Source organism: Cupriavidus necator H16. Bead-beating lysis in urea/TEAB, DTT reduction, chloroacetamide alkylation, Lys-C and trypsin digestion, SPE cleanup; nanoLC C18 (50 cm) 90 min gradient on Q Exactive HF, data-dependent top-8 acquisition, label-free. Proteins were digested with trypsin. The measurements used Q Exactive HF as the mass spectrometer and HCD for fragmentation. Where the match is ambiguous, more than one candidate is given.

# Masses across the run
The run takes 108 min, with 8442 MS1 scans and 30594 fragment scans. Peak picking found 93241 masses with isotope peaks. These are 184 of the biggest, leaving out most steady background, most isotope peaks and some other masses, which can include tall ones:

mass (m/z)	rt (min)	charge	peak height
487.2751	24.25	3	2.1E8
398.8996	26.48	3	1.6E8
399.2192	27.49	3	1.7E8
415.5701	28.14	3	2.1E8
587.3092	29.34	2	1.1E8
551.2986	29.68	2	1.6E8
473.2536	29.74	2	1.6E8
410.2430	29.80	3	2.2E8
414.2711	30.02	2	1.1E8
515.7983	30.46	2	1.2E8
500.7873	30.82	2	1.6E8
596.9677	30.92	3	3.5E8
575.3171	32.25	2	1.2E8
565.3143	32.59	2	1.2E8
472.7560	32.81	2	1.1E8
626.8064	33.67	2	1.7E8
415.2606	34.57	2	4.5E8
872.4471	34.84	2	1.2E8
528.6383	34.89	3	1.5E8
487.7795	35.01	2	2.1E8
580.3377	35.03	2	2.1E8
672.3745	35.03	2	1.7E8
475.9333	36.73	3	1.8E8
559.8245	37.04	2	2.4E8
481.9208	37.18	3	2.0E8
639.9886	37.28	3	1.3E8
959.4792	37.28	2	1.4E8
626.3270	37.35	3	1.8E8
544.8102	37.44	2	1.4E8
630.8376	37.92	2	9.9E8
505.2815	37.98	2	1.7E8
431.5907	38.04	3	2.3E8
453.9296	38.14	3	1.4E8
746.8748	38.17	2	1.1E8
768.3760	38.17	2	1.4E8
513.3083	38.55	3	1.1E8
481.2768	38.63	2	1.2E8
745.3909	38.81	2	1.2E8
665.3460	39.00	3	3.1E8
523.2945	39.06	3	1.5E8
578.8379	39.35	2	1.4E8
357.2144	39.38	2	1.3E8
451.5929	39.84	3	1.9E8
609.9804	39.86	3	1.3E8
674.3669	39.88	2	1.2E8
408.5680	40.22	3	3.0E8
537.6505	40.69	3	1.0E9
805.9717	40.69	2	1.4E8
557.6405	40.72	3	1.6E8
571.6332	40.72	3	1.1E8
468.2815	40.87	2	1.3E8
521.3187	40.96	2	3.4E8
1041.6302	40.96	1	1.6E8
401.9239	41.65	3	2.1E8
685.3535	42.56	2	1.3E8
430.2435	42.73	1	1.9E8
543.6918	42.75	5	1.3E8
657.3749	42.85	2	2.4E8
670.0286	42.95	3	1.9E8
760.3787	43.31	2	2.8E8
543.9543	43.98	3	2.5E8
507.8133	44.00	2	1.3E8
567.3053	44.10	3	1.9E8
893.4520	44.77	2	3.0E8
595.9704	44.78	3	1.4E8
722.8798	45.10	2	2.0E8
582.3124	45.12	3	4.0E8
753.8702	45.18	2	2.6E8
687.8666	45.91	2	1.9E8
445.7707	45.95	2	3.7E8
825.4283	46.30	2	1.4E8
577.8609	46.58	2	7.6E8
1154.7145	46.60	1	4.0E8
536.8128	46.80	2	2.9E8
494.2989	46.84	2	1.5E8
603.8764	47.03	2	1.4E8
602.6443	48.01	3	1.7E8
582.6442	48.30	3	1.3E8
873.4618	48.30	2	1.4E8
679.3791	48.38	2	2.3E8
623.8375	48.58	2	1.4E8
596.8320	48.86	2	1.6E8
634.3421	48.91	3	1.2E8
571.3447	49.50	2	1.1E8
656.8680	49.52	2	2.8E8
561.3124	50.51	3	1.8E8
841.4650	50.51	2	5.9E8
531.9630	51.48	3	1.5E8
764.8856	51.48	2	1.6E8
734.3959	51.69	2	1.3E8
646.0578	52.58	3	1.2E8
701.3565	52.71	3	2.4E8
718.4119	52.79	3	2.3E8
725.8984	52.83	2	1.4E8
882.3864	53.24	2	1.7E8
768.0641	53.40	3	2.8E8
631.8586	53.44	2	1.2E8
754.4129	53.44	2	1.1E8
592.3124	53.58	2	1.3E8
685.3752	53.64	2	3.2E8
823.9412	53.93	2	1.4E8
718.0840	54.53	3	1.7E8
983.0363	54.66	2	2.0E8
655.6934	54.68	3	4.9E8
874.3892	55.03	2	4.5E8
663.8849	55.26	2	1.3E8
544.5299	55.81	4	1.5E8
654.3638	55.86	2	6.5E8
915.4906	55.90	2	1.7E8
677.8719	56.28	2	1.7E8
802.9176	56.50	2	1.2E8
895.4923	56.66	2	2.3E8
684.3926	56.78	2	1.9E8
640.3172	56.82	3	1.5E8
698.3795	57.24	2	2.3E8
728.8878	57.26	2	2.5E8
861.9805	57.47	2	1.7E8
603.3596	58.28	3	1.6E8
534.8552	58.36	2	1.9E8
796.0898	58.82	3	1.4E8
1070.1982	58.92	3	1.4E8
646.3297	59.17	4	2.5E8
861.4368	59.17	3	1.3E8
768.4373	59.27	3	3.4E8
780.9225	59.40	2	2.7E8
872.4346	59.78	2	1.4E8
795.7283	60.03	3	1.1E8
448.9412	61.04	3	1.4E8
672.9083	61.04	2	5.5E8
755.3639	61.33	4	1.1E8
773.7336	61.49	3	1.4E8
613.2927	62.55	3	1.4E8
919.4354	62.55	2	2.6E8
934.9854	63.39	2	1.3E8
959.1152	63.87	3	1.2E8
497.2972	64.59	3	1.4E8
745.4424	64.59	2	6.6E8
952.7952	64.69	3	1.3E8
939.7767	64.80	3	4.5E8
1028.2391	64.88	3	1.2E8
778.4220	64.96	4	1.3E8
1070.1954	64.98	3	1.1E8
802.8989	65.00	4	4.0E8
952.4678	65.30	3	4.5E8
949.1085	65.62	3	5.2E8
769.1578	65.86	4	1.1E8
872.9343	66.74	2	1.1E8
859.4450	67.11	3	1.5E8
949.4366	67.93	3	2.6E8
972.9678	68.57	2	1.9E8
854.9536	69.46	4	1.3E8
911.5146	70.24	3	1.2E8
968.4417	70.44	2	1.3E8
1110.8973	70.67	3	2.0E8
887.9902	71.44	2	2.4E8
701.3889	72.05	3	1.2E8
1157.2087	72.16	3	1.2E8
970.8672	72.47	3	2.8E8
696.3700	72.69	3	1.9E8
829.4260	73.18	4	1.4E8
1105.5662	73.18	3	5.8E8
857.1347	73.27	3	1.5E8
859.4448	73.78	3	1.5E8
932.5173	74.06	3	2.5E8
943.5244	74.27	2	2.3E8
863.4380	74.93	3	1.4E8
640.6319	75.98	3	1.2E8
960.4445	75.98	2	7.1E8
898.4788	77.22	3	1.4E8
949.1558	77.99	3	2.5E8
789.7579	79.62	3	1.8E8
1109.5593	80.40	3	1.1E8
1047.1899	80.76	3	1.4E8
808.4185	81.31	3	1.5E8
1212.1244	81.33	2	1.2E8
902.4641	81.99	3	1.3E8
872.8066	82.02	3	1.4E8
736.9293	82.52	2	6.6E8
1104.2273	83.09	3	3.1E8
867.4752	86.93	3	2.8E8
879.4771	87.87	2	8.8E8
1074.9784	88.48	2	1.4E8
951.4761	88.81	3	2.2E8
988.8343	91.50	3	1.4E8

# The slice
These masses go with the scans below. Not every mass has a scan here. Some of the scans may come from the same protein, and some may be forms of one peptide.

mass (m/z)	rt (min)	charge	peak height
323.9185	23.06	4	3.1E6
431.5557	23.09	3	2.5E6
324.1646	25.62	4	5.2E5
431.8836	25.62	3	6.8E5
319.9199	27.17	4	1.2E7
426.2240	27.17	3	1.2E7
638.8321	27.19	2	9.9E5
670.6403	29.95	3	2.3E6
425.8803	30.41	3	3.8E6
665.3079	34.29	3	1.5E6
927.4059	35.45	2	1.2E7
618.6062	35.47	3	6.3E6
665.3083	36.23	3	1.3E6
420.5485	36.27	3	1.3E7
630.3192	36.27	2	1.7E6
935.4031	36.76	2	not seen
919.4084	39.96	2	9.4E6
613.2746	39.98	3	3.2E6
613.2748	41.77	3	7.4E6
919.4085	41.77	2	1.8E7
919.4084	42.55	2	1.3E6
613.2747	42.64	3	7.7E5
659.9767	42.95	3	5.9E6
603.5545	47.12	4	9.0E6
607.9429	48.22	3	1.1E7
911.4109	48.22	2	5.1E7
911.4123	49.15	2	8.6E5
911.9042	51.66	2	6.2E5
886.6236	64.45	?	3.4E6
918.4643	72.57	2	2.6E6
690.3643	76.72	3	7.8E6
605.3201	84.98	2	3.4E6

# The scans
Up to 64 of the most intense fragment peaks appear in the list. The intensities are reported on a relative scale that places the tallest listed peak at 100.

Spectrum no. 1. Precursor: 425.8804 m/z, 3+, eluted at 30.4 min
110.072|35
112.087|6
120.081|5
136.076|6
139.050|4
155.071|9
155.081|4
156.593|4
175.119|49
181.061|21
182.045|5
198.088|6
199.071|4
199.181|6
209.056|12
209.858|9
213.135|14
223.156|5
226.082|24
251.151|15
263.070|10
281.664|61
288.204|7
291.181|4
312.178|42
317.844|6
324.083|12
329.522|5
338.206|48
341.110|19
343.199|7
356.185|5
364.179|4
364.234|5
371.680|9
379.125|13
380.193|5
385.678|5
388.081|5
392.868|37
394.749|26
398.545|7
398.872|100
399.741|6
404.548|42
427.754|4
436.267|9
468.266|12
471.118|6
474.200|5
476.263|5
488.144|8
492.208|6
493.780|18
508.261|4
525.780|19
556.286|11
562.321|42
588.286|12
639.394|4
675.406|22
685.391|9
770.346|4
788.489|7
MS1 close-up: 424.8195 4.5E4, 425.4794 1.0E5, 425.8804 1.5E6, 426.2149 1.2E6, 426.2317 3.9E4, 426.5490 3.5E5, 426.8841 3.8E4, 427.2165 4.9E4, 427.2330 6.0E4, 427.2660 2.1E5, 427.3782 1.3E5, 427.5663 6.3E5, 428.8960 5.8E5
Marked peaks:
y(1)	175.119
y(2)	312.178
y(2)++	156.593
y(3)++	213.135
y(4)	562.321
y(4)++	281.664
y(5)	675.406
y(5)++	338.206
y(6)	788.489
y(6)++	394.749
y(7)++	468.266
y(8)++	525.780
b(2)	226.082
b(3)	341.110
b(4)	488.144
y(7)-CH4SO++	436.267
y(8)-CH4SO++	493.780
b(2)-NH3	209.056
b(3)-NH3	324.083
b(4)-NH3	471.118
a(2)	198.088
precursor-CH4SO+++	404.548
int(LH-CO)	223.156
int(LH)	251.151
int(DM[Oxidation])	263.070
int(ILH)	364.234
imm H	110.072
imm R-NH3	112.087
Ranked matches:
#1 [Gln->pyro-Glu]-QNDM[Oxidation]ILHLHR [99%]

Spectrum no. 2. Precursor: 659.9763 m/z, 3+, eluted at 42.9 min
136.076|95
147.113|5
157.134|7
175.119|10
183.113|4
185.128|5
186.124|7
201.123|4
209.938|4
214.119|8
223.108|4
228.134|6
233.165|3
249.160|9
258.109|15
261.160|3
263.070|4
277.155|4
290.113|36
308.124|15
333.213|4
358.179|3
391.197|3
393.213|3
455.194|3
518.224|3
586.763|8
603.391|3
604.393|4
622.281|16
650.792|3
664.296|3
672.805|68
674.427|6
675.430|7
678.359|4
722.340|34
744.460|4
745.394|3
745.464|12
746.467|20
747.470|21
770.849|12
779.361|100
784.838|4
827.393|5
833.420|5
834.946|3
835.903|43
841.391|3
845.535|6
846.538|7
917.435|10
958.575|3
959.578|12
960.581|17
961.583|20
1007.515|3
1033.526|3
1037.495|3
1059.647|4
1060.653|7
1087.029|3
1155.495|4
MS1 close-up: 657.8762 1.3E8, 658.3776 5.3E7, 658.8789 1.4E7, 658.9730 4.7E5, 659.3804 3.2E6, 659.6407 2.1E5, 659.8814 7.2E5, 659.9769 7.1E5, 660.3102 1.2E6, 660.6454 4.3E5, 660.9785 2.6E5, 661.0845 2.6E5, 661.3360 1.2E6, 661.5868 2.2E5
Marked peaks:
y(1)	175.119
y(9)++	586.763
y(10)++	622.281
y(11)++	672.805
y(12)++	722.340
y(13)++	779.361
y(14)++	835.903
y(15)++	917.435
b(3)	308.124
y(9)-NH3	1155.495
y(11)-NH3++	664.296
y(13)-NH3++	770.849
y(14)-NH3++	827.393
b(3)-H2O	290.113
b(5)-NH3	518.224
int(VT-H2O)	183.113
int(NV-CO)	186.124
int(VT)	201.123
int(NV)	214.119
int(LN)	228.134
int(YL-CO)	249.160
int(YL)	277.155
int(YLN)	391.197
imm Y	136.076
Ranked matches:
#1 GSYLNVTAGTMEEMYRR [99%]

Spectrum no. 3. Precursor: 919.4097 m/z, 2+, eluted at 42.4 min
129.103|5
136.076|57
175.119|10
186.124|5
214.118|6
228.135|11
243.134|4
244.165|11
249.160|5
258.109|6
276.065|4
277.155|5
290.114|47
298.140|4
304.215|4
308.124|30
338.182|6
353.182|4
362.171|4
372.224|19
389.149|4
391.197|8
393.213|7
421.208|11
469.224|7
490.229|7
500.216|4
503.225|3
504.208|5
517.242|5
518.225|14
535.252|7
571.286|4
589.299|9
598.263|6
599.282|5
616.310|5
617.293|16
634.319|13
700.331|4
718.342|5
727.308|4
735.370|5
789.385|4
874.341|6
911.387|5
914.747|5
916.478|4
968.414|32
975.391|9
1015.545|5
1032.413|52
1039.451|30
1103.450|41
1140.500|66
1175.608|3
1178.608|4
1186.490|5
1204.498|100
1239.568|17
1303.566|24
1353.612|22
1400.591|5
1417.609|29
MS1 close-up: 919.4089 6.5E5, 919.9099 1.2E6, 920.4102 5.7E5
Marked peaks:
y(1)	175.119
y(2)	338.182
y(3)	469.224
y(4)	598.263
y(5)	727.308
y(6)	874.341
y(7)	975.391
y(8)	1032.413
y(9)	1103.450
y(10)	1204.498
y(11)	1303.566
y(12)	1417.609
b(3)	308.124
b(4)	421.208
b(5)	535.252
b(6)	634.319
b(7)	735.370
y(7)-CH4SO	911.387
y(8)-CH4SO	968.414
y(9)-CH4SO	1039.451
y(10)-CH4SO	1140.500
y(10)-H2O	1186.490
y(11)-CH4SO	1239.568
y(12)-CH4SO	1353.612
y(12)-NH3	1400.591
b(3)-H2O	290.114
b(5)-H2O	517.242
b(5)-NH3	518.225
b(6)-H2O	616.310
b(6)-NH3	617.293
b(7)-NH3	718.342
b(8)-NH3	789.385
a(4)	393.213
int(NV-CO)	186.124
int(NV)	214.118
int(LN)	228.135
int(YL-CO)	249.160
int(YL)	277.155
int(YLN)	391.197
imm Y	136.076
Ranked matches:
#1 GSYLNVTAGTM[Oxidation]EEMYR [99%]

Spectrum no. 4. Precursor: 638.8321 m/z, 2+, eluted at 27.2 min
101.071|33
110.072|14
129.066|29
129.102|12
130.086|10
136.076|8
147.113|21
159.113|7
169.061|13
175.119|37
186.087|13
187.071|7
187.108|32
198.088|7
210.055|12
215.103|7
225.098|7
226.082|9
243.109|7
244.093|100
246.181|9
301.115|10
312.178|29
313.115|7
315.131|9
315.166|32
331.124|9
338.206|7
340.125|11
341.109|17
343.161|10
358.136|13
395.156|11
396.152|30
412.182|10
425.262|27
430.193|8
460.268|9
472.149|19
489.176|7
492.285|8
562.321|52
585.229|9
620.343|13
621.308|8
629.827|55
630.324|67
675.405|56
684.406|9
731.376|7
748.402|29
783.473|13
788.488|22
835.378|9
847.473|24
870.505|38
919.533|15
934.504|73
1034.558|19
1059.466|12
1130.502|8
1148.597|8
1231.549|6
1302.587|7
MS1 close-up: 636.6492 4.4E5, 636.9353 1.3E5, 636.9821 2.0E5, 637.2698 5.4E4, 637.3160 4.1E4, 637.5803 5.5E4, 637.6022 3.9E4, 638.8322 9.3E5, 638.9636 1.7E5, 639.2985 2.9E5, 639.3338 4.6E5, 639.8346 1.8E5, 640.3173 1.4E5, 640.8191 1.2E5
Against scan 1, the neutral mass is about 1.03 Da heavier. Recurring here: that scan's y(1), y(2), y(4), y(5), y(5)++ and y(6). Shifted by that mass: that scan's b(4) to 489.176.
Marked peaks:
y(1)	175.119
y(2)	312.178
y(3)	425.262
y(4)	562.321
y(5)	675.405
y(5)++	338.206
y(6)	788.488
y(7)	919.533
y(7)++	460.268
y(8)	1034.558
y(9)	1148.597
b(2)	243.109
b(3)	358.136
b(4)	489.176
b(2)-H2O	225.098
b(2)-NH3	226.082
b(3)-H2O	340.125
b(3)-NH3	341.109
b(4)-NH3	472.149
b(5)-NH3	585.229
b(7)-NH3	835.378
a(1)	101.071
precursor-H2O++	629.827
precursor-NH3++	630.324
imm H	110.072
Ranked matches:
#1 QNDMILHLHR [99%]

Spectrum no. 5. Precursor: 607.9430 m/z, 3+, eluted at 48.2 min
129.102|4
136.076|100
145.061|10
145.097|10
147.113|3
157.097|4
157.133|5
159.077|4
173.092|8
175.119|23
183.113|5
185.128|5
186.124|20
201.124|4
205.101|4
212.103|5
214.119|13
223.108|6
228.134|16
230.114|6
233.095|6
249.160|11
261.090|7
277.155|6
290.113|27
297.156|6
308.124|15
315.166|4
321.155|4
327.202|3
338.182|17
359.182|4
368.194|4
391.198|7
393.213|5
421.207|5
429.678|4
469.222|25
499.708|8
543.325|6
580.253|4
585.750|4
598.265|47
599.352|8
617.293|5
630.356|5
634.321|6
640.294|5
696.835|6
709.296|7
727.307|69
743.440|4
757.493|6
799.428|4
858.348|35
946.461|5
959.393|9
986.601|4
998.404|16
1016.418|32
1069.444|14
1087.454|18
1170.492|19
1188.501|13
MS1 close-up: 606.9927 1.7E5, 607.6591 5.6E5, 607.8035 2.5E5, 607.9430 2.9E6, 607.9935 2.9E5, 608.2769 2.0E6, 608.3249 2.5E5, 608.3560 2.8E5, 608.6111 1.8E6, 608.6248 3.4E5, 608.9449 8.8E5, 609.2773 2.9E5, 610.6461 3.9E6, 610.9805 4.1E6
Relative to scan 3, this peptide measures about 16.00 Da lighter. The peaks in common include that scan's b(3), b(4), b(6), y(1), y(2), y(3), y(4) and y(5). Moved by the same mass: scan 3's y(6) to 858.348, y(7) to 959.393, y(8) to 1016.418, y(9) to 1087.454, y(10) to 1188.501.
Marked peaks:
y(1)	175.119
y(2)	338.182
y(3)	469.222
y(4)	598.265
y(5)	727.307
y(6)	858.348
y(6)++	429.678
y(7)	959.393
y(8)	1016.418
y(9)	1087.454
y(10)	1188.501
b(2)	145.061
b(3)	308.124
b(4)	421.207
b(6)	634.321
y(2)-NH3	321.155
y(4)-H2O	580.253
y(5)-H2O	709.296
y(8)-H2O	998.404
y(8)-H2O++	499.708
y(9)-H2O	1069.444
y(10)-H2O	1170.492
y(10)-H2O++	585.750
b(3)-H2O	290.113
b(6)-NH3	617.293
b(10)-H2O	946.461
a(4)	393.213
int(TA-CO)	145.097
int(GT)	159.077
int(TA)	173.092
int(VT-H2O)	183.113
int(NV-CO)	186.124
int(VT)	201.124
int(TM-CO)	205.101
int(TAG-H2O)	212.103
int(NV)	214.119
int(LN)	228.134
int(TAG)	230.114
int(TM)	233.095
int(YL-CO)	249.160
int(ME)	261.090
int(YL)	277.155
int(NVT-H2O)	297.156
int(NVT)	315.166
int(LNV)	327.202
int(YLN)	391.198
imm Y	136.076
Ranked matches:
#1 GSYLNVTAGTMEEMYR [99%]

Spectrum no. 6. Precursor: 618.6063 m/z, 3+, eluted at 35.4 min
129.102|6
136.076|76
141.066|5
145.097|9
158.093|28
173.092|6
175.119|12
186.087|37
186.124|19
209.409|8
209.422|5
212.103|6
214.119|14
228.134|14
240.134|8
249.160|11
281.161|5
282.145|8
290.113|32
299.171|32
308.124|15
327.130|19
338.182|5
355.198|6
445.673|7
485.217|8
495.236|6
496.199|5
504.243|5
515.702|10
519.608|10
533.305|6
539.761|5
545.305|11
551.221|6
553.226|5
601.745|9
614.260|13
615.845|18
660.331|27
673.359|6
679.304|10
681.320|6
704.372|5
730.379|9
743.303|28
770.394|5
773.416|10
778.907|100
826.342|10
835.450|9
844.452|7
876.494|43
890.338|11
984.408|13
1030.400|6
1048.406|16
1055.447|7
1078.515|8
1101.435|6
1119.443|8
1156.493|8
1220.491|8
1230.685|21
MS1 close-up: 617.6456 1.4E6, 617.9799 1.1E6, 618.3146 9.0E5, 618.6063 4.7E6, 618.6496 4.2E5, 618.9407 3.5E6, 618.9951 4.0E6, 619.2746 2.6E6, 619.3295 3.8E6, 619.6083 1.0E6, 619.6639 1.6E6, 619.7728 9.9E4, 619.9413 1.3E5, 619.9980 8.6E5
Compared with scan 3, this peptide measures about 15.99 Da heavier. Shared peaks include scan 3's b(3), y(1) and y(2). Shifted by that mass: that scan's y(3) to 485.217, y(4) to 614.260, y(5) to 743.303, y(6) to 890.338, y(8) to 1048.406.
Marked peaks:
y(1)	175.119
y(2)	338.182
y(3)	485.217
y(4)	614.260
y(5)	743.303
y(6)	890.338
y(6)++	445.673
y(7)++	496.199
y(8)	1048.406
y(9)	1119.443
y(10)	1220.491
b(3)	308.124
y(1)-NH3	158.093
y(5)-CH4SO	679.304
y(6)-CH4SO	826.342
y(8)-CH4SO	984.408
y(8)-H2O	1030.400
y(8)-H2O++	515.702
y(9)-CH4SO	1055.447
y(9)-H2O	1101.435
y(9)-H2O++	551.221
y(10)-CH4SO	1156.493
y(10)-H2O++	601.745
b(3)-H2O	290.113
imm Y	136.076
Ranked matches:
#1 GSYLNVTAGTM[Oxidation]EEM[Oxidation]YR [99%]
Another precursor seems to contribute: NAIPNDPEKPFVTSGIR (3+, m/z 619.00): b(2) 186.087, b(3) 299.171, y(5) 533.305, y(8) 876.494, y(11) 1230.685

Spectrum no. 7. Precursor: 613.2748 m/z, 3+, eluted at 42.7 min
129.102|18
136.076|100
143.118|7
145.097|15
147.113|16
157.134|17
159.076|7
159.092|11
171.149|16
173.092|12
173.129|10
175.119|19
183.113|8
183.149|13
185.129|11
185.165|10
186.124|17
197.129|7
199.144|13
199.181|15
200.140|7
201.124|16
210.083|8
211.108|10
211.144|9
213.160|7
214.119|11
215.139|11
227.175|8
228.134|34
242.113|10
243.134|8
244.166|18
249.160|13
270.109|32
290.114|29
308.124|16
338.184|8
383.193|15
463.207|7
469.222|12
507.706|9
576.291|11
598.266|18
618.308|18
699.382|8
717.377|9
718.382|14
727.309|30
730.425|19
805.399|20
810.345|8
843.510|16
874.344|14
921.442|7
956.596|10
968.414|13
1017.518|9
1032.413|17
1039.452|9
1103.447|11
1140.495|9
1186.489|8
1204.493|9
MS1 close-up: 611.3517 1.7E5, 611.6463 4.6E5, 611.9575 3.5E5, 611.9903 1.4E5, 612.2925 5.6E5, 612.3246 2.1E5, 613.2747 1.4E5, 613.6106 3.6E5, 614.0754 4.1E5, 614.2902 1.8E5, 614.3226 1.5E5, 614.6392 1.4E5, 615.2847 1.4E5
Same neutral mass as scan 3, in a different charge state and at about the same time. The peaks in common include scan 3's y(2), y(3), y(4), y(5), y(6), y(8), y(9) and y(10).
Marked peaks:
y(1)	175.119
y(2)	338.184
y(3)	469.222
y(4)	598.266
y(5)	727.309
y(6)	874.344
y(8)	1032.413
y(9)	1103.447
y(10)	1204.493
b(3)	308.124
y(6)-CH4SO	810.345
y(8)-CH4SO	968.414
y(8)-H2O++	507.706
y(9)-CH4SO	1039.452
y(10)-CH4SO	1140.495
y(10)-H2O	1186.489
b(3)-H2O	290.114
imm Y	136.076
Ranked matches:
#1 GSYLNVTAGTM[Oxidation]EEMYR [99%]

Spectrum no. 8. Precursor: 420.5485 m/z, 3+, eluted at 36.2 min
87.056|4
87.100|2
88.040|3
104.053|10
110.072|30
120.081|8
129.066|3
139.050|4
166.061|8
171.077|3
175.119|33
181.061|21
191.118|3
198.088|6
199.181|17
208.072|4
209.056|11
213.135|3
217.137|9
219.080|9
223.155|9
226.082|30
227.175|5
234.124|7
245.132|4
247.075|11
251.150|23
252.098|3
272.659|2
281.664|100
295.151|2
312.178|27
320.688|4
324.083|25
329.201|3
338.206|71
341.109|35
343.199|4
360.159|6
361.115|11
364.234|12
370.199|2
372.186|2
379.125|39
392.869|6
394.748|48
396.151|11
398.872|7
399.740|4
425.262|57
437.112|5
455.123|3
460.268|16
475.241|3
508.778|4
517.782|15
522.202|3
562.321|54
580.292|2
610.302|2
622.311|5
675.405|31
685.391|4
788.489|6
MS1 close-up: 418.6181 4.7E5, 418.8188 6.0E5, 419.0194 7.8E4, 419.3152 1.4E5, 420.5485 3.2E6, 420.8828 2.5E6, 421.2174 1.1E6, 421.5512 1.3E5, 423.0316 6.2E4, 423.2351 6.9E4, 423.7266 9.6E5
Compared with scan 1, the neutral mass is about 16.00 Da lighter. Recurring here: that scan's y(2), y(3)++, y(4), y(4)++, y(5), y(5)++, y(6) and y(6)++. Shifted by that mass, divided by the ion's charge: scan 1's y(7)++ to 460.268, y(8)++ to 517.782.
Marked peaks:
y(1)	175.119
y(2)	312.178
y(3)	425.262
y(3)++	213.135
y(4)	562.321
y(4)++	281.664
y(5)	675.405
y(5)++	338.206
y(6)	788.489
y(6)++	394.748
y(7)++	460.268
y(8)++	517.782
b(2)	226.082
b(3)	341.109
y(2)-NH3	295.151
y(8)-H2O++	508.778
b(2)-H2O	208.072
b(2)-NH3	209.056
b(3)-NH3	324.083
b(4)-NH3	455.123
a(2)	198.088
int(IL-CO)	199.181
int(MI-CO)	217.137
int(DM-CO)	219.080
int(LH-CO)	223.155
int(IL)	227.175
int(MI)	245.132
int(DM)	247.075
int(LH)	251.150
int(DMI)	360.159
int(ILH)	364.234
imm N	87.056
imm D	88.040
imm M	104.053
imm H	110.072
Ranked matches:
#1 [Gln->pyro-Glu]-QNDMILHLHR [99%]

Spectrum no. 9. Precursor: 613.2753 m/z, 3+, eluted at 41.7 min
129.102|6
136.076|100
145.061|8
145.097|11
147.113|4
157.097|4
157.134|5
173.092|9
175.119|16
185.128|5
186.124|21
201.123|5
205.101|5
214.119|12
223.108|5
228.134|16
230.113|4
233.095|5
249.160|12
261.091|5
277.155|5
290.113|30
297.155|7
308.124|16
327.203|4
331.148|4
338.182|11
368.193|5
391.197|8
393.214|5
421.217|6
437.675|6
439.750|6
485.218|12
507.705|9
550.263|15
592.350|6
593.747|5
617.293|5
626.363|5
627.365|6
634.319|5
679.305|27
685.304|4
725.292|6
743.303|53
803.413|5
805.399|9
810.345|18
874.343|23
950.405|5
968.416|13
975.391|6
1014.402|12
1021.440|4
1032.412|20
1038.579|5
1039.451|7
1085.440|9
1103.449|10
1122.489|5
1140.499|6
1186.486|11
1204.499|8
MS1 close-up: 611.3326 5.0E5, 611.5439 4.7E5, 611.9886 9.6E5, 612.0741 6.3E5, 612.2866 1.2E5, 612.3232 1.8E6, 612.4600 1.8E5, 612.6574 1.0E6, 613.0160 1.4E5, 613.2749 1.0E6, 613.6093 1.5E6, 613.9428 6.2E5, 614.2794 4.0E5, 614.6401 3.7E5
Same neutral mass as scan 3, at another charge. A modification may sit on another residue here, which would move the fragments between the two sites. Shared peaks include that scan's b(6), y(1), y(2), y(6), y(7), y(8), y(9) and y(10).
Marked peaks:
y(1)	175.119
y(2)	338.182
y(3)	485.218
y(5)	743.303
y(6)	874.343
y(6)++	437.675
y(7)	975.391
y(8)	1032.412
y(9)	1103.449
y(10)	1204.499
b(2)	145.061
b(3)	308.124
b(6)	634.319
y(3)-CH4SO	421.217
y(4)-CH4SO	550.263
y(5)-CH4SO	679.305
y(5)-H2O	725.292
y(6)-CH4SO	810.345
y(8)-CH4SO	968.416
y(8)-H2O	1014.402
y(8)-H2O++	507.705
y(9)-CH4SO	1039.451
y(9)-H2O	1085.440
y(10)-CH4SO	1140.499
y(10)-H2O	1186.486
y(10)-H2O++	593.747
b(3)-H2O	290.113
b(6)-NH3	617.293
int(TA-CO)	145.097
int(TA)	173.092
int(NV-CO)	186.124
int(VT)	201.123
int(TM-CO)	205.101
int(NV)	214.119
int(LN)	228.134
int(TAG)	230.113
int(TM)	233.095
int(YL-CO)	249.160
int(ME)	261.091
int(YL)	277.155
int(LNV)	327.203
int(YLN)	391.197
imm Y	136.076
Ranked matches:
#1 GSYLNVTAGTMEEM[Oxidation]YR [99%]

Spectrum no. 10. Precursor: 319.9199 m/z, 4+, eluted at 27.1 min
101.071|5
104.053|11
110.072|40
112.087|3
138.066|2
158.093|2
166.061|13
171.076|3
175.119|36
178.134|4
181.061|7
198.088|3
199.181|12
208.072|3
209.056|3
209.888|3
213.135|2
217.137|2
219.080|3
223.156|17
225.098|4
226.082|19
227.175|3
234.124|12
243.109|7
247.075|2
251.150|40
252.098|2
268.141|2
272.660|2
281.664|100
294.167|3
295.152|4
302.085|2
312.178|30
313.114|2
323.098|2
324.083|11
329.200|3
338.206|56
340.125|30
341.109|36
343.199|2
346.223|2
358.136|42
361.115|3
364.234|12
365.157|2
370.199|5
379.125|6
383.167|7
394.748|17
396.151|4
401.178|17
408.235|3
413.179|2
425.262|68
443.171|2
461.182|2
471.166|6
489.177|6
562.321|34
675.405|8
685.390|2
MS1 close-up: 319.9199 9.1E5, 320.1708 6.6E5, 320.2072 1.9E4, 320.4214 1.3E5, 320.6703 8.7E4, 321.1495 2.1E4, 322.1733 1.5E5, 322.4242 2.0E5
The same neutral mass as scan 4, at another charge and at about the same time. Recurring here: that scan's b(3), b(4), y(1), y(2), y(3), y(4), y(5) and y(5)++.
Marked peaks:
y(1)	175.119
y(2)	312.178
y(3)	425.262
y(3)++	213.135
y(4)	562.321
y(4)++	281.664
y(5)	675.405
y(5)++	338.206
y(6)++	394.748
b(2)	243.109
b(3)	358.136
b(4)	489.177
y(1)-NH3	158.093
y(2)-H2O	294.167
y(2)-NH3	295.152
y(3)-NH3	408.235
b(2)-H2O	225.098
b(2)-NH3	226.082
b(3)-H2O	340.125
b(3)-NH3	341.109
b(4)-H2O	471.166
a(1)	101.071
a(4)	461.182
int(IL-CO)	199.181
int(DM-CO)	219.080
int(LH-CO)	223.156
int(IL)	227.175
int(DM)	247.075
int(LH)	251.150
int(NDM)	361.115
int(ILH)	364.234
imm M	104.053
imm H	110.072
imm R-NH3	112.087
Ranked matches:
#1 QNDMILHLHR [99%]

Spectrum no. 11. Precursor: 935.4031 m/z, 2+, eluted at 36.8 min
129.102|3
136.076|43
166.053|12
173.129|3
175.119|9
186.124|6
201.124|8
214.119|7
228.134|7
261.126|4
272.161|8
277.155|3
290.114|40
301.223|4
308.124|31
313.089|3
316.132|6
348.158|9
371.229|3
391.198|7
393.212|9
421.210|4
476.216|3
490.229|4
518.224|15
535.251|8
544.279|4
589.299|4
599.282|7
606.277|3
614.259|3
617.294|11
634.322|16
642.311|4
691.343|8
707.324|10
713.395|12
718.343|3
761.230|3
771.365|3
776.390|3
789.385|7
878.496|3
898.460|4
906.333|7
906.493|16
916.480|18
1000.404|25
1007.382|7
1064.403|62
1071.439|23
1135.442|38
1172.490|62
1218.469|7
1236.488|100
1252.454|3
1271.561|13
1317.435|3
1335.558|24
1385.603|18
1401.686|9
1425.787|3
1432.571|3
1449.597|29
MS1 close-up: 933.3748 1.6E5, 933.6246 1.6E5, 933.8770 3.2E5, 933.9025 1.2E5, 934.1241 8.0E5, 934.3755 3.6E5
Compared with scan 6, the neutral mass is about 15.99 Da heavier. The peaks in common include that scan's b(3), y(1) and y(4). Shifted by that mass: that scan's y(6) to 906.333, y(8) to 1064.403, y(9) to 1135.442, y(10) to 1236.488.
Marked peaks:
y(1)	175.119
y(4)	614.259
y(6)	906.333
y(7)	1007.382
y(8)	1064.403
y(9)	1135.442
y(10)	1236.488
y(11)	1335.558
y(12)	1449.597
b(3)	308.124
b(4)	421.210
b(5)	535.251
b(6)	634.322
y(8)-CH4SO	1000.404
y(9)-CH4SO	1071.439
y(10)-CH4SO	1172.490
y(10)-H2O	1218.469
y(11)-CH4SO	1271.561
y(12)-CH4SO	1385.603
y(12)-NH3	1432.571
b(3)-H2O	290.114
b(5)-NH3	518.224
b(6)-NH3	617.294
b(7)-NH3	718.343
b(8)-NH3	789.385
a(4)	393.212
int(VT-CO)	173.129
int(NV-CO)	186.124
int(VT)	201.124
int(NV)	214.119
int(LN)	228.134
int(VTA)	272.161
int(YL)	277.155
int(YLN)	391.198
imm Y	136.076
Ranked matches:
#1 GSYLNVTAGTM[Dioxidation]EEM[Oxidation]YR [90%]

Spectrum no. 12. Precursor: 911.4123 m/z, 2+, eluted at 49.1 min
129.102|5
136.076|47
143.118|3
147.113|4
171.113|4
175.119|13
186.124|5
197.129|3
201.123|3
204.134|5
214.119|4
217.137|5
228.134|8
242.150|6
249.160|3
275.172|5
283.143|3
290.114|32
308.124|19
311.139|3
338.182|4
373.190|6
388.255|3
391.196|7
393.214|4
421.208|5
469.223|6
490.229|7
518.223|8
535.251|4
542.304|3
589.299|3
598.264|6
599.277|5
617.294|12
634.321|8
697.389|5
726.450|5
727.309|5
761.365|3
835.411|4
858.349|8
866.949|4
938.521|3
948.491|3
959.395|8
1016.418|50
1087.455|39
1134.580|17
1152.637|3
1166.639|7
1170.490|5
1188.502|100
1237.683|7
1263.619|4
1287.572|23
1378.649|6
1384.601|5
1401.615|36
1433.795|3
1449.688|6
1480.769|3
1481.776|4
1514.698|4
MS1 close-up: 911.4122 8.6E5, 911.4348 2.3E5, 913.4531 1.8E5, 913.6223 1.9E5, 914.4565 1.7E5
Same neutral mass as scan 5, at another charge. Recurring here: that scan's y(3), y(4), y(5), y(6), y(7), y(8), y(9) and y(10).
Marked peaks:
y(1)	175.119
y(2)	338.182
y(3)	469.223
y(4)	598.264
y(5)	727.309
y(6)	858.349
y(7)	959.395
y(8)	1016.418
y(9)	1087.455
y(10)	1188.502
y(11)	1287.572
y(12)	1401.615
y(13)	1514.698
b(3)	308.124
b(4)	421.208
b(5)	535.251
b(6)	634.321
y(10)-H2O	1170.490
b(3)-H2O	290.114
b(5)-NH3	518.223
b(6)-NH3	617.294
a(4)	393.214
int(NV-CO)	186.124
int(VT)	201.123
int(NV)	214.119
int(LN)	228.134
int(YLN)	391.196
imm Y	136.076
Ranked matches:
#1 GSYLNVTAGTMEEMYR [99%]
Another precursor seems to contribute: RIETPLVELDAPVIAGK (2+, m/z 911.03): y(1) 147.113, y(2) 204.134, y(3) 275.172, y(4) 388.255, b(10) 1166.639, b(11) 1237.683, b(13) 1433.795

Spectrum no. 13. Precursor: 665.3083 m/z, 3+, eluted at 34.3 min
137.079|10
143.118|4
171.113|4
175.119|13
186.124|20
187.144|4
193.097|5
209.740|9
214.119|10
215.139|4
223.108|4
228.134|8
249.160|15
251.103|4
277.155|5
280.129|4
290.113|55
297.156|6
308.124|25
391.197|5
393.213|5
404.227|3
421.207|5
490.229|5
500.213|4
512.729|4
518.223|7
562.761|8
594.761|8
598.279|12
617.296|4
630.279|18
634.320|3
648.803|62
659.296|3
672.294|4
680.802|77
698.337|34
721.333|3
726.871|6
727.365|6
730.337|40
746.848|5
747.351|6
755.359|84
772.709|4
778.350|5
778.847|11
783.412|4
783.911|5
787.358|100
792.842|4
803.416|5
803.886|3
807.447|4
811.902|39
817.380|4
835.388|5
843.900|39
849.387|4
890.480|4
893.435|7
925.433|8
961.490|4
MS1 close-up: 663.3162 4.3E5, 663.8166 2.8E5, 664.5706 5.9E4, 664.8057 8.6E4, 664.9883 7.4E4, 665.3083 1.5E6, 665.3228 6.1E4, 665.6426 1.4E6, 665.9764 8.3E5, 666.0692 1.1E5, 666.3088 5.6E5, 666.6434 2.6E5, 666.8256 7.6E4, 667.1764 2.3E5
Relative to scan 2, the neutral mass is about 16.00 Da heavier. Shared peaks include that scan's b(3) and y(1). Shifted by that mass, divided by the ion's charge: that scan's y(9)++ to 594.761, y(10)++ to 630.279, y(11)++ to 680.802, y(12)++ to 730.337, y(13)++ to 787.358.
Marked peaks:
y(1)	175.119
y(9)++	594.761
y(10)++	630.279
y(11)++	680.802
y(12)++	730.337
y(13)++	787.358
y(14)++	843.900
y(15)++	925.433
b(3)	308.124
b(4)	421.207
b(6)	634.320
y(9)-CH4SO++	562.761
y(10)-CH4SO++	598.279
y(11)-CH4SO++	648.803
y(11)-NH3++	672.294
y(12)-CH4SO++	698.337
y(12)-H2O++	721.333
y(13)-CH4SO++	755.359
y(13)-H2O++	778.350
y(13)-NH3++	778.847
y(14)-CH4SO++	811.902
y(14)-NH3++	835.388
y(15)-CH4SO++	893.435
b(3)-H2O	290.113
b(5)-NH3	518.223
b(6)-NH3	617.296
a(3)	280.129
a(4)	393.213
int(NV-CO)	186.124
int(NV)	214.119
int(SY-CO)	223.108
int(LN)	228.134
int(YL-CO)	249.160
int(SY)	251.103
int(YL)	277.155
int(YLN)	391.197
Ranked matches:
#1 GSYLNVTAGTM[Oxidation]EEMYRR [50%]
#2 GSYLNVTAGTMEEM[Oxidation]YRR [50%]

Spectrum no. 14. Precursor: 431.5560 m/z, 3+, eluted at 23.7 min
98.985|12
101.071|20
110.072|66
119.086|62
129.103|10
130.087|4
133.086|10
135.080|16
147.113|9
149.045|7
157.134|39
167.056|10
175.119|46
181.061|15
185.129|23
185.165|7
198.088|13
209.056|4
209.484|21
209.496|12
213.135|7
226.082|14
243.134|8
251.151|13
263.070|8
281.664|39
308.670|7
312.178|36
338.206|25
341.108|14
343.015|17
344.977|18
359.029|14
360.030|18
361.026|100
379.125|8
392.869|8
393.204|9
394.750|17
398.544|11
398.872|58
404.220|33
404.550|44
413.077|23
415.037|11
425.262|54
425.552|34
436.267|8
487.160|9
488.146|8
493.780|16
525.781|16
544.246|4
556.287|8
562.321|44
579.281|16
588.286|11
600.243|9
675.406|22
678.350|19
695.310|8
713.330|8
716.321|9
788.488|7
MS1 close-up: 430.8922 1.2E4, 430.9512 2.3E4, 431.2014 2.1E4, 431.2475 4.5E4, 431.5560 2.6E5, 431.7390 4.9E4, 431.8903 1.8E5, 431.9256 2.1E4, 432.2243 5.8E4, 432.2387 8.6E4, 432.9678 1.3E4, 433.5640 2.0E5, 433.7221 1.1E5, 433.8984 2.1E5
Relative to scan 10, the neutral mass is about 16.00 Da heavier. The peaks in common include that scan's y(2), y(3), y(3)++, y(4), y(4)++, y(5), y(5)++ and y(6)++.
Marked peaks:
y(1)	175.119
y(2)	312.178
y(3)	425.262
y(3)++	213.135
y(4)	562.321
y(4)++	281.664
y(5)	675.406
y(5)++	338.206
y(6)	788.488
y(6)++	394.750
y(8)++	525.781
y(8)-CH4SO++	493.780
b(2)-NH3	226.082
b(3)-NH3	341.108
b(4)-H2O	487.160
b(4)-NH3	488.146
b(5)-H2O	600.243
b(6)-H2O	713.330
a(1)	101.071
precursor-H2O+++	425.552
imm H	110.072
Ranked matches:
#1 QNDM[Oxidation]ILHLHR [99%]

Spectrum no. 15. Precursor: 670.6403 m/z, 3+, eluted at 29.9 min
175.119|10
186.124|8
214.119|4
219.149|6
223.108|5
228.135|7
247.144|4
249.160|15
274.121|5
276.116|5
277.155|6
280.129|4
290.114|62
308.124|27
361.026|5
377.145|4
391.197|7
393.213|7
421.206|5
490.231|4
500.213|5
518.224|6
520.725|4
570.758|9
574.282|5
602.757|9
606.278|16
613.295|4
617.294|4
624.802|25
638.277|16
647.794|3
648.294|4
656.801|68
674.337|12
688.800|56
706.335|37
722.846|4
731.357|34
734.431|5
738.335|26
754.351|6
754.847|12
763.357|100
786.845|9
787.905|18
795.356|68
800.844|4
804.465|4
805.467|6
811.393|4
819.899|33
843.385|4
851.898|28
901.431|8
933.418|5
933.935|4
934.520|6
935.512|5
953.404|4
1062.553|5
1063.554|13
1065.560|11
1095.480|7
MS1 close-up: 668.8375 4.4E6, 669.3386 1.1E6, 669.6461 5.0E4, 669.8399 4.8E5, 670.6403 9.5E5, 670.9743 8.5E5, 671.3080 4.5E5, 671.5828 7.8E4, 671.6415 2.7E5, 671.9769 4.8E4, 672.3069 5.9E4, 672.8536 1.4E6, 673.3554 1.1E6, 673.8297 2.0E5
Against scan 2, this peptide measures about 31.99 Da heavier. The peaks in common include that scan's b(3) and y(1). Shifted by that mass, divided by the ion's charge: that scan's y(9)++ to 602.757, y(10)++ to 638.277, y(11)++ to 688.800, y(12)++ to 738.335, y(13)++ to 795.356.
Marked peaks:
y(1)	175.119
y(9)++	602.757
y(10)++	638.277
y(11)++	688.800
y(12)++	738.335
y(13)++	795.356
y(14)++	851.898
b(3)	308.124
b(4)	421.206
y(9)-CH4SO++	570.758
y(10)-CH4SO++	606.278
y(11)-CH4SO++	656.801
y(12)-CH4SO++	706.335
y(13)-CH4SO++	763.357
y(13)-NH3++	786.845
y(14)-CH4SO++	819.899
y(14)-NH3++	843.385
b(3)-H2O	290.114
b(5)-NH3	518.224
b(6)-NH3	617.294
a(3)	280.129
a(4)	393.213
int(YLN)	391.197
Ranked matches:
#1 GSYLNVTAGTM[Oxidation]EEM[Oxidation]YRR [99%]

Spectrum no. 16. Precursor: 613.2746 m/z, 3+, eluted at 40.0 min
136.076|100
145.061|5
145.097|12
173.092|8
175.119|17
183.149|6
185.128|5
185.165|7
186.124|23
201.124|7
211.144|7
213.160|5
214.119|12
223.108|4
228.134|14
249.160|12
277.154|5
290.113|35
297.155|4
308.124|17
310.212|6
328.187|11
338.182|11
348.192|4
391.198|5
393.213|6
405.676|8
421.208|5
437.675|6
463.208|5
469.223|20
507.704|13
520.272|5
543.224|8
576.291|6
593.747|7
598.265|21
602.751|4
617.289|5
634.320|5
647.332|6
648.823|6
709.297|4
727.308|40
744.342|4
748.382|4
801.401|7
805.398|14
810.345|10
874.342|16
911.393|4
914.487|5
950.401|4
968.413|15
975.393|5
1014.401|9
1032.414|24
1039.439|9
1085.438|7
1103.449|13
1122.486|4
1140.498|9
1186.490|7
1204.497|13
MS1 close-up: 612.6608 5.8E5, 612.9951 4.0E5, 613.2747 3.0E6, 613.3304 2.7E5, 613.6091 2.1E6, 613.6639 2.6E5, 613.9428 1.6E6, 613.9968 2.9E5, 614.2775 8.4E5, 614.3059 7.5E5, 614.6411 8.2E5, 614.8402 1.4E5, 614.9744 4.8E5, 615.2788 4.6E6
The same precursor as scan 7, but 3 min earlier. Shared peaks include scan 7's y(2), y(3), y(4), y(5), y(6), y(8), y(9) and y(10).
Marked peaks:
y(1)	175.119
y(2)	338.182
y(3)	469.223
y(4)	598.265
y(5)	727.308
y(6)	874.342
y(6)++	437.675
y(7)	975.393
y(8)	1032.414
y(9)	1103.449
y(10)	1204.497
y(10)++	602.751
b(2)	145.061
b(3)	308.124
b(4)	421.208
b(6)	634.320
y(6)-CH4SO	810.345
y(6)-CH4SO++	405.676
y(7)-CH4SO	911.393
y(8)-CH4SO	968.413
y(8)-H2O	1014.401
y(8)-H2O++	507.704
y(9)-H2O	1085.438
y(9)-H2O++	543.224
y(10)-CH4SO	1140.498
y(10)-H2O	1186.490
y(10)-H2O++	593.747
b(3)-H2O	290.113
b(6)-NH3	617.289
a(4)	393.213
int(TA-CO)	145.097
int(TA)	173.092
int(NV-CO)	186.124
int(VT)	201.124
int(NV)	214.119
int(LN)	228.134
int(YL-CO)	249.160
int(YL)	277.154
int(YLN)	391.198
imm Y	136.076
Ranked matches:
#1 GSYLNVTAGTM[Oxidation]EEMYR [99%]

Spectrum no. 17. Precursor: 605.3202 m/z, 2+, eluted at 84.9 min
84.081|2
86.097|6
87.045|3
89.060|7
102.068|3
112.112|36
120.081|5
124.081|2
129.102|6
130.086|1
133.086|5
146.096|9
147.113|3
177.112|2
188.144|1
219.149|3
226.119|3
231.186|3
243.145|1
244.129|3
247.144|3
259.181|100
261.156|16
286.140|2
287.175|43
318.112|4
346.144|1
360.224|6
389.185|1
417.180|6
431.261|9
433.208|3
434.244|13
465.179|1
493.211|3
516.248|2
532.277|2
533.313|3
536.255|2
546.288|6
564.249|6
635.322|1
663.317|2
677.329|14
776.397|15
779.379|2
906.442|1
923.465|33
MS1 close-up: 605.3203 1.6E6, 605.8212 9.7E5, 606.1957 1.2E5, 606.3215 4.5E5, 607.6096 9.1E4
Marked peaks:
y(1)	147.113
y(2)	261.156
y(3)	360.224
y(4)	431.261
y(5)	546.288
y(6)	677.329
y(7)	776.397
y(8)	923.465
b(2)	287.175
b(3)	434.244
b(4)	533.313
b(6)	779.379
y(1)-H2O	129.102
y(1)-NH3	130.086
y(2)-H2O	243.145
y(2)-NH3	244.129
y(8)-NH3	906.442
a(1)	146.096
a(2)	259.181
int(FV-CO)	219.149
int(FV)	247.144
int(DAV)	286.140
int(MDA)	318.112
int(VMD)	346.144
int(VMDA)	417.180
int(FVMD)	493.211
imm K-NH3	84.081
imm L/I	86.097
imm F	120.081
Ranked matches:
#1 [Delta:H(2)C(2)]-FLFVMDAVNK [80%]
#2 something unlisted [20%]

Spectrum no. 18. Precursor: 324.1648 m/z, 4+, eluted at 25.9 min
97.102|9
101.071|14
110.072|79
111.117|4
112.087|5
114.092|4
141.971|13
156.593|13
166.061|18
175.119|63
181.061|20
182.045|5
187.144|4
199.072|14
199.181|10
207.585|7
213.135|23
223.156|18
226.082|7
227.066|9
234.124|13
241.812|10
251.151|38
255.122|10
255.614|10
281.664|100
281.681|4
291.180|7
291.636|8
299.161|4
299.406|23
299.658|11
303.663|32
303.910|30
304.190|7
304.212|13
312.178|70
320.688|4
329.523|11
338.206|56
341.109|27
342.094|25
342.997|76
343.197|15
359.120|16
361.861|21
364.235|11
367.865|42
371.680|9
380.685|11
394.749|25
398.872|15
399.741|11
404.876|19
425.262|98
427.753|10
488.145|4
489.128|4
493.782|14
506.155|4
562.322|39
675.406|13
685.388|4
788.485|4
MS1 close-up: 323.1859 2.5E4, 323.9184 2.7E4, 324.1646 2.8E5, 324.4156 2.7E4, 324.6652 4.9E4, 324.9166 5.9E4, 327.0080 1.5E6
Against scan 14, this peptide measures about 0.98 Da heavier. Recurring here: that scan's y(3), y(3)++, y(4), y(4)++, y(5), y(5)++, y(6) and y(6)++.
Marked peaks:
y(1)	175.119
y(2)	312.178
y(2)++	156.593
y(3)	425.262
y(3)++	213.135
y(4)	562.322
y(4)++	281.664
y(5)	675.406
y(5)++	338.206
y(6)	788.485
y(6)++	394.749
b(3)	359.120
b(4)	506.155
b(2)-H2O	226.082
b(2)-NH3	227.066
b(3)-H2O	341.109
b(3)-NH3	342.094
b(4)-H2O	488.145
b(4)-NH3	489.128
a(1)	101.071
int(LH-CO)	223.156
int(LH)	251.151
int(ILH)	364.235
imm H	110.072
imm R-NH3	112.087
Ranked matches:
#1 QN[Deamidated]DM[Oxidation]ILHLHR [98%]

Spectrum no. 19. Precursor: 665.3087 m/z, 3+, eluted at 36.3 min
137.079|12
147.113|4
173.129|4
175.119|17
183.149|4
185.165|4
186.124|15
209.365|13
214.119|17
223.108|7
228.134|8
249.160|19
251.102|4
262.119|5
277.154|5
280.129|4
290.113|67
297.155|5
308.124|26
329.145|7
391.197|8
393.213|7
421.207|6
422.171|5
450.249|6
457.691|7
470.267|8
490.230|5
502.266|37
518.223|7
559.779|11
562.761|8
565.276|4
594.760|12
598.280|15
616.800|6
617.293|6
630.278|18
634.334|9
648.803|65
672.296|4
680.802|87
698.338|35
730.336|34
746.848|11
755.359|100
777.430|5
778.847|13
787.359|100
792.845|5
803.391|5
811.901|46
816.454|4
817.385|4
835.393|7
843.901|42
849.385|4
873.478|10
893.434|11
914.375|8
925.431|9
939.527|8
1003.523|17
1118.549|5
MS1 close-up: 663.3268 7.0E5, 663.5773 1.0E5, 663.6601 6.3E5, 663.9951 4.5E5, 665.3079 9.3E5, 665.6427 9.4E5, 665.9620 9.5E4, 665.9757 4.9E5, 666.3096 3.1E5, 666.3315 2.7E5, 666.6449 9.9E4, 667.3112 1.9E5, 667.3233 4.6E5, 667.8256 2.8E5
Relative to scan 15, the neutral mass is about 15.99 Da lighter. Recurring here: that scan's b(3), b(4) and y(1). Moved by the same mass, divided by the ion's charge: that scan's y(9)++ to 594.760, y(10)++ to 630.278, y(11)++ to 680.802, y(12)++ to 730.336, y(13)++ to 787.359.
Marked peaks:
y(1)	175.119
y(9)++	594.760
y(10)++	630.278
y(11)++	680.802
y(12)++	730.336
y(13)++	787.359
y(14)++	843.901
y(15)++	925.431
b(3)	308.124
b(4)	421.207
y(9)-CH4SO++	562.761
y(10)-CH4SO++	598.280
y(11)-CH4SO++	648.803
y(11)-NH3++	672.296
y(12)-CH4SO++	698.338
y(13)-CH4SO++	755.359
y(13)-NH3++	778.847
y(14)-CH4SO++	811.901
y(14)-NH3++	835.393
y(15)-CH4SO++	893.434
b(3)-H2O	290.113
b(5)-NH3	518.223
b(6)-NH3	617.293
a(3)	280.129
a(4)	393.213
int(NV-CO)	186.124
int(NV)	214.119
int(SY-CO)	223.108
int(LN)	228.134
int(YL-CO)	249.160
int(SY)	251.102
int(YL)	277.154
int(YLN)	391.197
Ranked matches:
#1 GSYLNVTAGTMEEM[Oxidation]YRR [50%]
#2 GSYLNVTAGTM[Oxidation]EEMYRR [45%]

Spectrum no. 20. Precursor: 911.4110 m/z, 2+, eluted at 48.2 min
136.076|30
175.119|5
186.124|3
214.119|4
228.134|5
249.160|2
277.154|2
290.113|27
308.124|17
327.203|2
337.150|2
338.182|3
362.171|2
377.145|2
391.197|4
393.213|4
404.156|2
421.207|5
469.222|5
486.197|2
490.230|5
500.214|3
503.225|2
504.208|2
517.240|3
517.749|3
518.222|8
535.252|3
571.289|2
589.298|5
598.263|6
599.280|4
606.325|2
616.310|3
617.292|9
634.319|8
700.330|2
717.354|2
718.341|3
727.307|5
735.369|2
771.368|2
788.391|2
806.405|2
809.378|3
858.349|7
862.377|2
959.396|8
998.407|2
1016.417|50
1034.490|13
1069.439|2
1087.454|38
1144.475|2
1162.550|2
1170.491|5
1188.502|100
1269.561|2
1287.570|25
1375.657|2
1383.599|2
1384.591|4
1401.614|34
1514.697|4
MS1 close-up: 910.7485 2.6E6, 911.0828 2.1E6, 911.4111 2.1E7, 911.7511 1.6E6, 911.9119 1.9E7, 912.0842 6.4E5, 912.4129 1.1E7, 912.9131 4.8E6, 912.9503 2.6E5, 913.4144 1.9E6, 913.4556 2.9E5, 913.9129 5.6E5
The same neutral mass as scan 5, in a different charge state and at about the same time. Shared peaks include that scan's y(3), y(4), y(5), y(6), y(7), y(8), y(9) and y(10).
Marked peaks:
y(1)	175.119
y(2)	338.182
y(3)	469.222
y(4)	598.263
y(5)	727.307
y(6)	858.349
y(7)	959.396
y(8)	1016.417
y(9)	1087.454
y(10)	1188.502
y(11)	1287.570
y(12)	1401.614
y(13)	1514.697
b(3)	308.124
b(4)	421.207
b(5)	535.252
b(6)	634.319
b(7)	735.369
b(8)	806.405
y(8)-H2O	998.407
y(9)-H2O	1069.439
y(10)-H2O	1170.491
y(11)-H2O	1269.561
y(12)-H2O	1383.599
y(12)-NH3	1384.591
b(3)-H2O	290.113
b(5)-H2O	517.240
b(5)-NH3	518.222
b(6)-H2O	616.310
b(6)-NH3	617.292
b(7)-H2O	717.354
b(7)-NH3	718.341
b(8)-H2O	788.391
a(4)	393.213
a(6)	606.325
int(NV-CO)	186.124
int(NV)	214.119
int(LN)	228.134
int(YL-CO)	249.160
int(YL)	277.154
int(LNV)	327.203
int(YLN)	391.197
imm Y	136.076
Ranked matches:
#1 GSYLNVTAGTMEEMYR [99%]

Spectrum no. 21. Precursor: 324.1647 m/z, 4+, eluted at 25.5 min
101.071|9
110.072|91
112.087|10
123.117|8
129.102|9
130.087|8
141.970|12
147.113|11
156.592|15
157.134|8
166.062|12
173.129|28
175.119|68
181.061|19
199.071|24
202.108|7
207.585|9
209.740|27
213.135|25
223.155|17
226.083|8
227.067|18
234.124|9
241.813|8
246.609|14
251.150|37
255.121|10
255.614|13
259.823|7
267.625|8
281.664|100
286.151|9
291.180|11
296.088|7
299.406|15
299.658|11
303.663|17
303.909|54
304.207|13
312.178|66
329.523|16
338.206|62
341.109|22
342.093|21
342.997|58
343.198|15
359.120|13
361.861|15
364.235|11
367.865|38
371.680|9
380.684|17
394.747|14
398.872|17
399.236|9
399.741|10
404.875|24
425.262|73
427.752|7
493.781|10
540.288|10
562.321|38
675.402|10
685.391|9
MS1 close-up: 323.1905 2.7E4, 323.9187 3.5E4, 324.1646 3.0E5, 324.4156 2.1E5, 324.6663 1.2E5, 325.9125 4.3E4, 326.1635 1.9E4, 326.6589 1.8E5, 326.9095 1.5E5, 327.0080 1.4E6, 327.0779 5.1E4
Same precursor as scan 18 and at about the same time. Recurring here: that scan's y(2)++, y(3), y(3)++, y(4), y(4)++, y(5), y(5)++ and y(6)++.
Marked peaks:
y(1)	175.119
y(2)	312.178
y(2)++	156.592
y(3)	425.262
y(3)++	213.135
y(4)	562.321
y(4)++	281.664
y(5)	675.402
y(5)++	338.206
y(6)++	394.747
b(3)	359.120
b(2)-H2O	226.083
b(2)-NH3	227.067
b(3)-H2O	341.109
b(3)-NH3	342.093
a(1)	101.071
int(LH-CO)	223.155
int(LH)	251.150
int(ILH)	364.235
imm H	110.072
imm R-NH3	112.087
Ranked matches:
#1 QN[Deamidated]DM[Oxidation]ILHLHR [95%]

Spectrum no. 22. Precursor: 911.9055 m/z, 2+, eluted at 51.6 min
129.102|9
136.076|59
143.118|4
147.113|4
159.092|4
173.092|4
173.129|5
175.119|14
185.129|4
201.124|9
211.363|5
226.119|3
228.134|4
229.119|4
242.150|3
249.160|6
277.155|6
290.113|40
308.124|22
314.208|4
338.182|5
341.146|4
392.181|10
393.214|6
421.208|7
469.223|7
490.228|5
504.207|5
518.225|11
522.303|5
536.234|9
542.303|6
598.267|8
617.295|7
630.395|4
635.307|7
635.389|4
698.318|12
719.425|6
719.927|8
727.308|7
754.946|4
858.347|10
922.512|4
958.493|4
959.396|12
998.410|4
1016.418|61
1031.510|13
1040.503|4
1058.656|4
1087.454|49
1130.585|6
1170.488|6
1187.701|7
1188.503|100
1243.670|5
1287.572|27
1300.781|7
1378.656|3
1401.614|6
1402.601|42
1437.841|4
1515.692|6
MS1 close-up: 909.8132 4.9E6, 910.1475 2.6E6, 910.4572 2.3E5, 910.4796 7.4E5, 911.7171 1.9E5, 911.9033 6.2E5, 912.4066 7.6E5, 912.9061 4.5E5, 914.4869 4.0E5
Compared with scan 12, this peptide measures about 0.99 Da heavier. Recurring here: scan 12's y(4), y(5), y(6), y(7), y(8), y(9), y(10) and y(11). Moved by the same mass: that scan's b(5) to 536.234, b(6) to 635.307, y(12) to 1402.601, y(13) to 1515.692.
Marked peaks:
y(1)	175.119
y(2)	338.182
y(3)	469.223
y(4)	598.267
y(5)	727.308
y(6)	858.347
y(7)	959.396
y(8)	1016.418
y(9)	1087.454
y(10)	1188.503
y(11)	1287.572
y(12)	1402.601
y(13)	1515.692
b(3)	308.124
b(4)	421.208
b(5)	536.234
b(6)	635.307
y(8)-H2O	998.410
y(10)-H2O	1170.488
b(3)-H2O	290.113
b(5)-H2O	518.225
b(6)-H2O	617.295
a(4)	393.214
int(TA)	173.092
int(VT-CO)	173.129
int(VT)	201.124
int(LN[Deamidated])	229.119
int(YL-CO)	249.160
int(YL)	277.155
int(YLN[Deamidated])	392.181
imm Y	136.076
Ranked matches:
#1 GSYLN[Deamidated]VTAGTMEEMYR [99%]

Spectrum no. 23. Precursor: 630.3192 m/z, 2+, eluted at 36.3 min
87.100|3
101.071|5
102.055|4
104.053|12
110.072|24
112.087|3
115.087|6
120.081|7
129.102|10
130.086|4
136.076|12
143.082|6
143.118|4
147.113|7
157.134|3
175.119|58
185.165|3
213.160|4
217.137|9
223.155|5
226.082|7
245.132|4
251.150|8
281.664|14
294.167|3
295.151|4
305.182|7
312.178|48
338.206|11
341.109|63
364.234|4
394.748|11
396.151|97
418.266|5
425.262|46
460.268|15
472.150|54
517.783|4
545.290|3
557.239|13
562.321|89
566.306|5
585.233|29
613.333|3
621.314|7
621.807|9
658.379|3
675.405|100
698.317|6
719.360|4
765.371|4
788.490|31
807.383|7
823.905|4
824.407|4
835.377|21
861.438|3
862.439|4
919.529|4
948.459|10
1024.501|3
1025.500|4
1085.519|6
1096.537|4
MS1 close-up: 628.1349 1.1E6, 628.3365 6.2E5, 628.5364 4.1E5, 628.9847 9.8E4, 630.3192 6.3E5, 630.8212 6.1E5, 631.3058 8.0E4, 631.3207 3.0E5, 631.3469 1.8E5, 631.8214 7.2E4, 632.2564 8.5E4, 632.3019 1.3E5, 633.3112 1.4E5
The same neutral mass as scan 8, at another charge and at about the same time. Shared peaks include scan 8's y(3), y(4), y(5), y(5)++, y(6), y(6)++, y(7)++ and y(8)++.
Marked peaks:
y(1)	175.119
y(2)	312.178
y(3)	425.262
y(4)	562.321
y(5)	675.405
y(5)++	338.206
y(6)	788.490
y(6)++	394.748
y(7)	919.529
y(7)++	460.268
y(8)++	517.783
b(2)	226.082
b(3)	341.109
b(4)	472.150
b(5)	585.233
b(6)	698.317
b(7)	835.377
b(8)	948.459
b(9)	1085.519
y(2)-H2O	294.167
y(2)-NH3	295.151
y(4)-NH3	545.290
y(5)-NH3	658.379
a(5)	557.239
a(7)	807.383
precursor-H2O++	621.314
precursor-NH3++	621.807
int(MI-CO)	217.137
int(LH-CO)	223.155
int(MI)	245.132
int(LH)	251.150
int(ILH)	364.234
imm Q	101.071
imm M	104.053
imm H	110.072
imm R-NH3	112.087
Ranked matches:
#1 [Gln->pyro-Glu]-QNDMILHLHR [99%]

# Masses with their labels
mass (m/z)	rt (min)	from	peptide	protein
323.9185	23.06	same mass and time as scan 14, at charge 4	QNDM[Oxidation]ILHLHR	cbbL1 (or a close relative)
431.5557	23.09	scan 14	QNDM[Oxidation]ILHLHR	cbbL1 (or a close relative)
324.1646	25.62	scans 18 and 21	QN[Deamidated]DM[Oxidation]ILHLHR	cbbL1 (or a close relative)
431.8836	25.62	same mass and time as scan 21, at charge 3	QN[Deamidated]DM[Oxidation]ILHLHR	cbbL1 (or a close relative)
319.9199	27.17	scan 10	QNDMILHLHR	cbbL1 (or a close relative)
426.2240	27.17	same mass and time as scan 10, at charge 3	QNDMILHLHR	cbbL1 (or a close relative)
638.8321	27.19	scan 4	QNDMILHLHR	cbbL1 (or a close relative)
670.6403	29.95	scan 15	GSYLNVTAGTM[Oxidation]EEM[Oxidation]YRR	cbbL1 (or a close relative)
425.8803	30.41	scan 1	[Gln->pyro-Glu]-QNDM[Oxidation]ILHLHR	cbbL1 (or a close relative)
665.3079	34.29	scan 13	GSYLNVTAGTM[Oxidation]EEMYRR (site uncertain)	cbbL1 (or a close relative)
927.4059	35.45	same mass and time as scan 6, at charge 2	GSYLNVTAGTM[Oxidation]EEM[Oxidation]YR	cbbL1 (or a close relative)
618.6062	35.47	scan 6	GSYLNVTAGTM[Oxidation]EEM[Oxidation]YR	cbbL1 (or a close relative)
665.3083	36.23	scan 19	GSYLNVTAGTMEEM[Oxidation]YRR (site uncertain)	cbbL1 (or a close relative)
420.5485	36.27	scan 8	[Gln->pyro-Glu]-QNDMILHLHR	cbbL1 (or a close relative)
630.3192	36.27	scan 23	[Gln->pyro-Glu]-QNDMILHLHR	cbbL1 (or a close relative)
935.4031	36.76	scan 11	GSYLNVTAGTM[Dioxidation]EEM[Oxidation]YR	cbbL1 (or a close relative)
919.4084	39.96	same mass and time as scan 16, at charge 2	GSYLNVTAGTM[Oxidation]EEMYR	cbbL1 (or a close relative)
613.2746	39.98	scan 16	GSYLNVTAGTM[Oxidation]EEMYR	cbbL1 (or a close relative)
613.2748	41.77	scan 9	GSYLNVTAGTMEEM[Oxidation]YR	cbbL1 (or a close relative)
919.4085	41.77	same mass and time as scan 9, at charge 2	GSYLNVTAGTMEEM[Oxidation]YR	cbbL1 (or a close relative)
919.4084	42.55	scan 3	GSYLNVTAGTM[Oxidation]EEMYR	cbbL1 (or a close relative)
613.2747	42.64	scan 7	GSYLNVTAGTM[Oxidation]EEMYR	cbbL1 (or a close relative)
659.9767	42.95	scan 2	GSYLNVTAGTMEEMYRR	cbbL1 (or a close relative)
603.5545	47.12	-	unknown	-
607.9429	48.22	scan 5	GSYLNVTAGTMEEMYR	cbbL1 (or a close relative)
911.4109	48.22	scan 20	GSYLNVTAGTMEEMYR	cbbL1 (or a close relative)
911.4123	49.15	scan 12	GSYLNVTAGTMEEMYR	cbbL1 (or a close relative)
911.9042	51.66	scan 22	GSYLN[Deamidated]VTAGTMEEMYR	cbbL1 (or a close relative)
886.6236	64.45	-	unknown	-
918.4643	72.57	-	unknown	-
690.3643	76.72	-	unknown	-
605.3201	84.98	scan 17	[Delta:H(2)C(2)]-FLFVMDAVNK (uncertain)	cbbL1 (or a close relative), if the peptide is right

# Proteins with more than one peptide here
- Scans 1, 2, 3, 4, 5, 6, 7, 8, 9, 10, 11, 12, 13, 14, 15, 16, 18, 19, 20, 21, 22 and 23: 3 peptides of Ribulose bisphosphate carboxylase large chain, chromosomal (cbbL1, Q0K1E0). These scans cover residues 240-256 and 288-297 of its 486 residues. Each could also come from a close relative. Scan 17 may belong here too.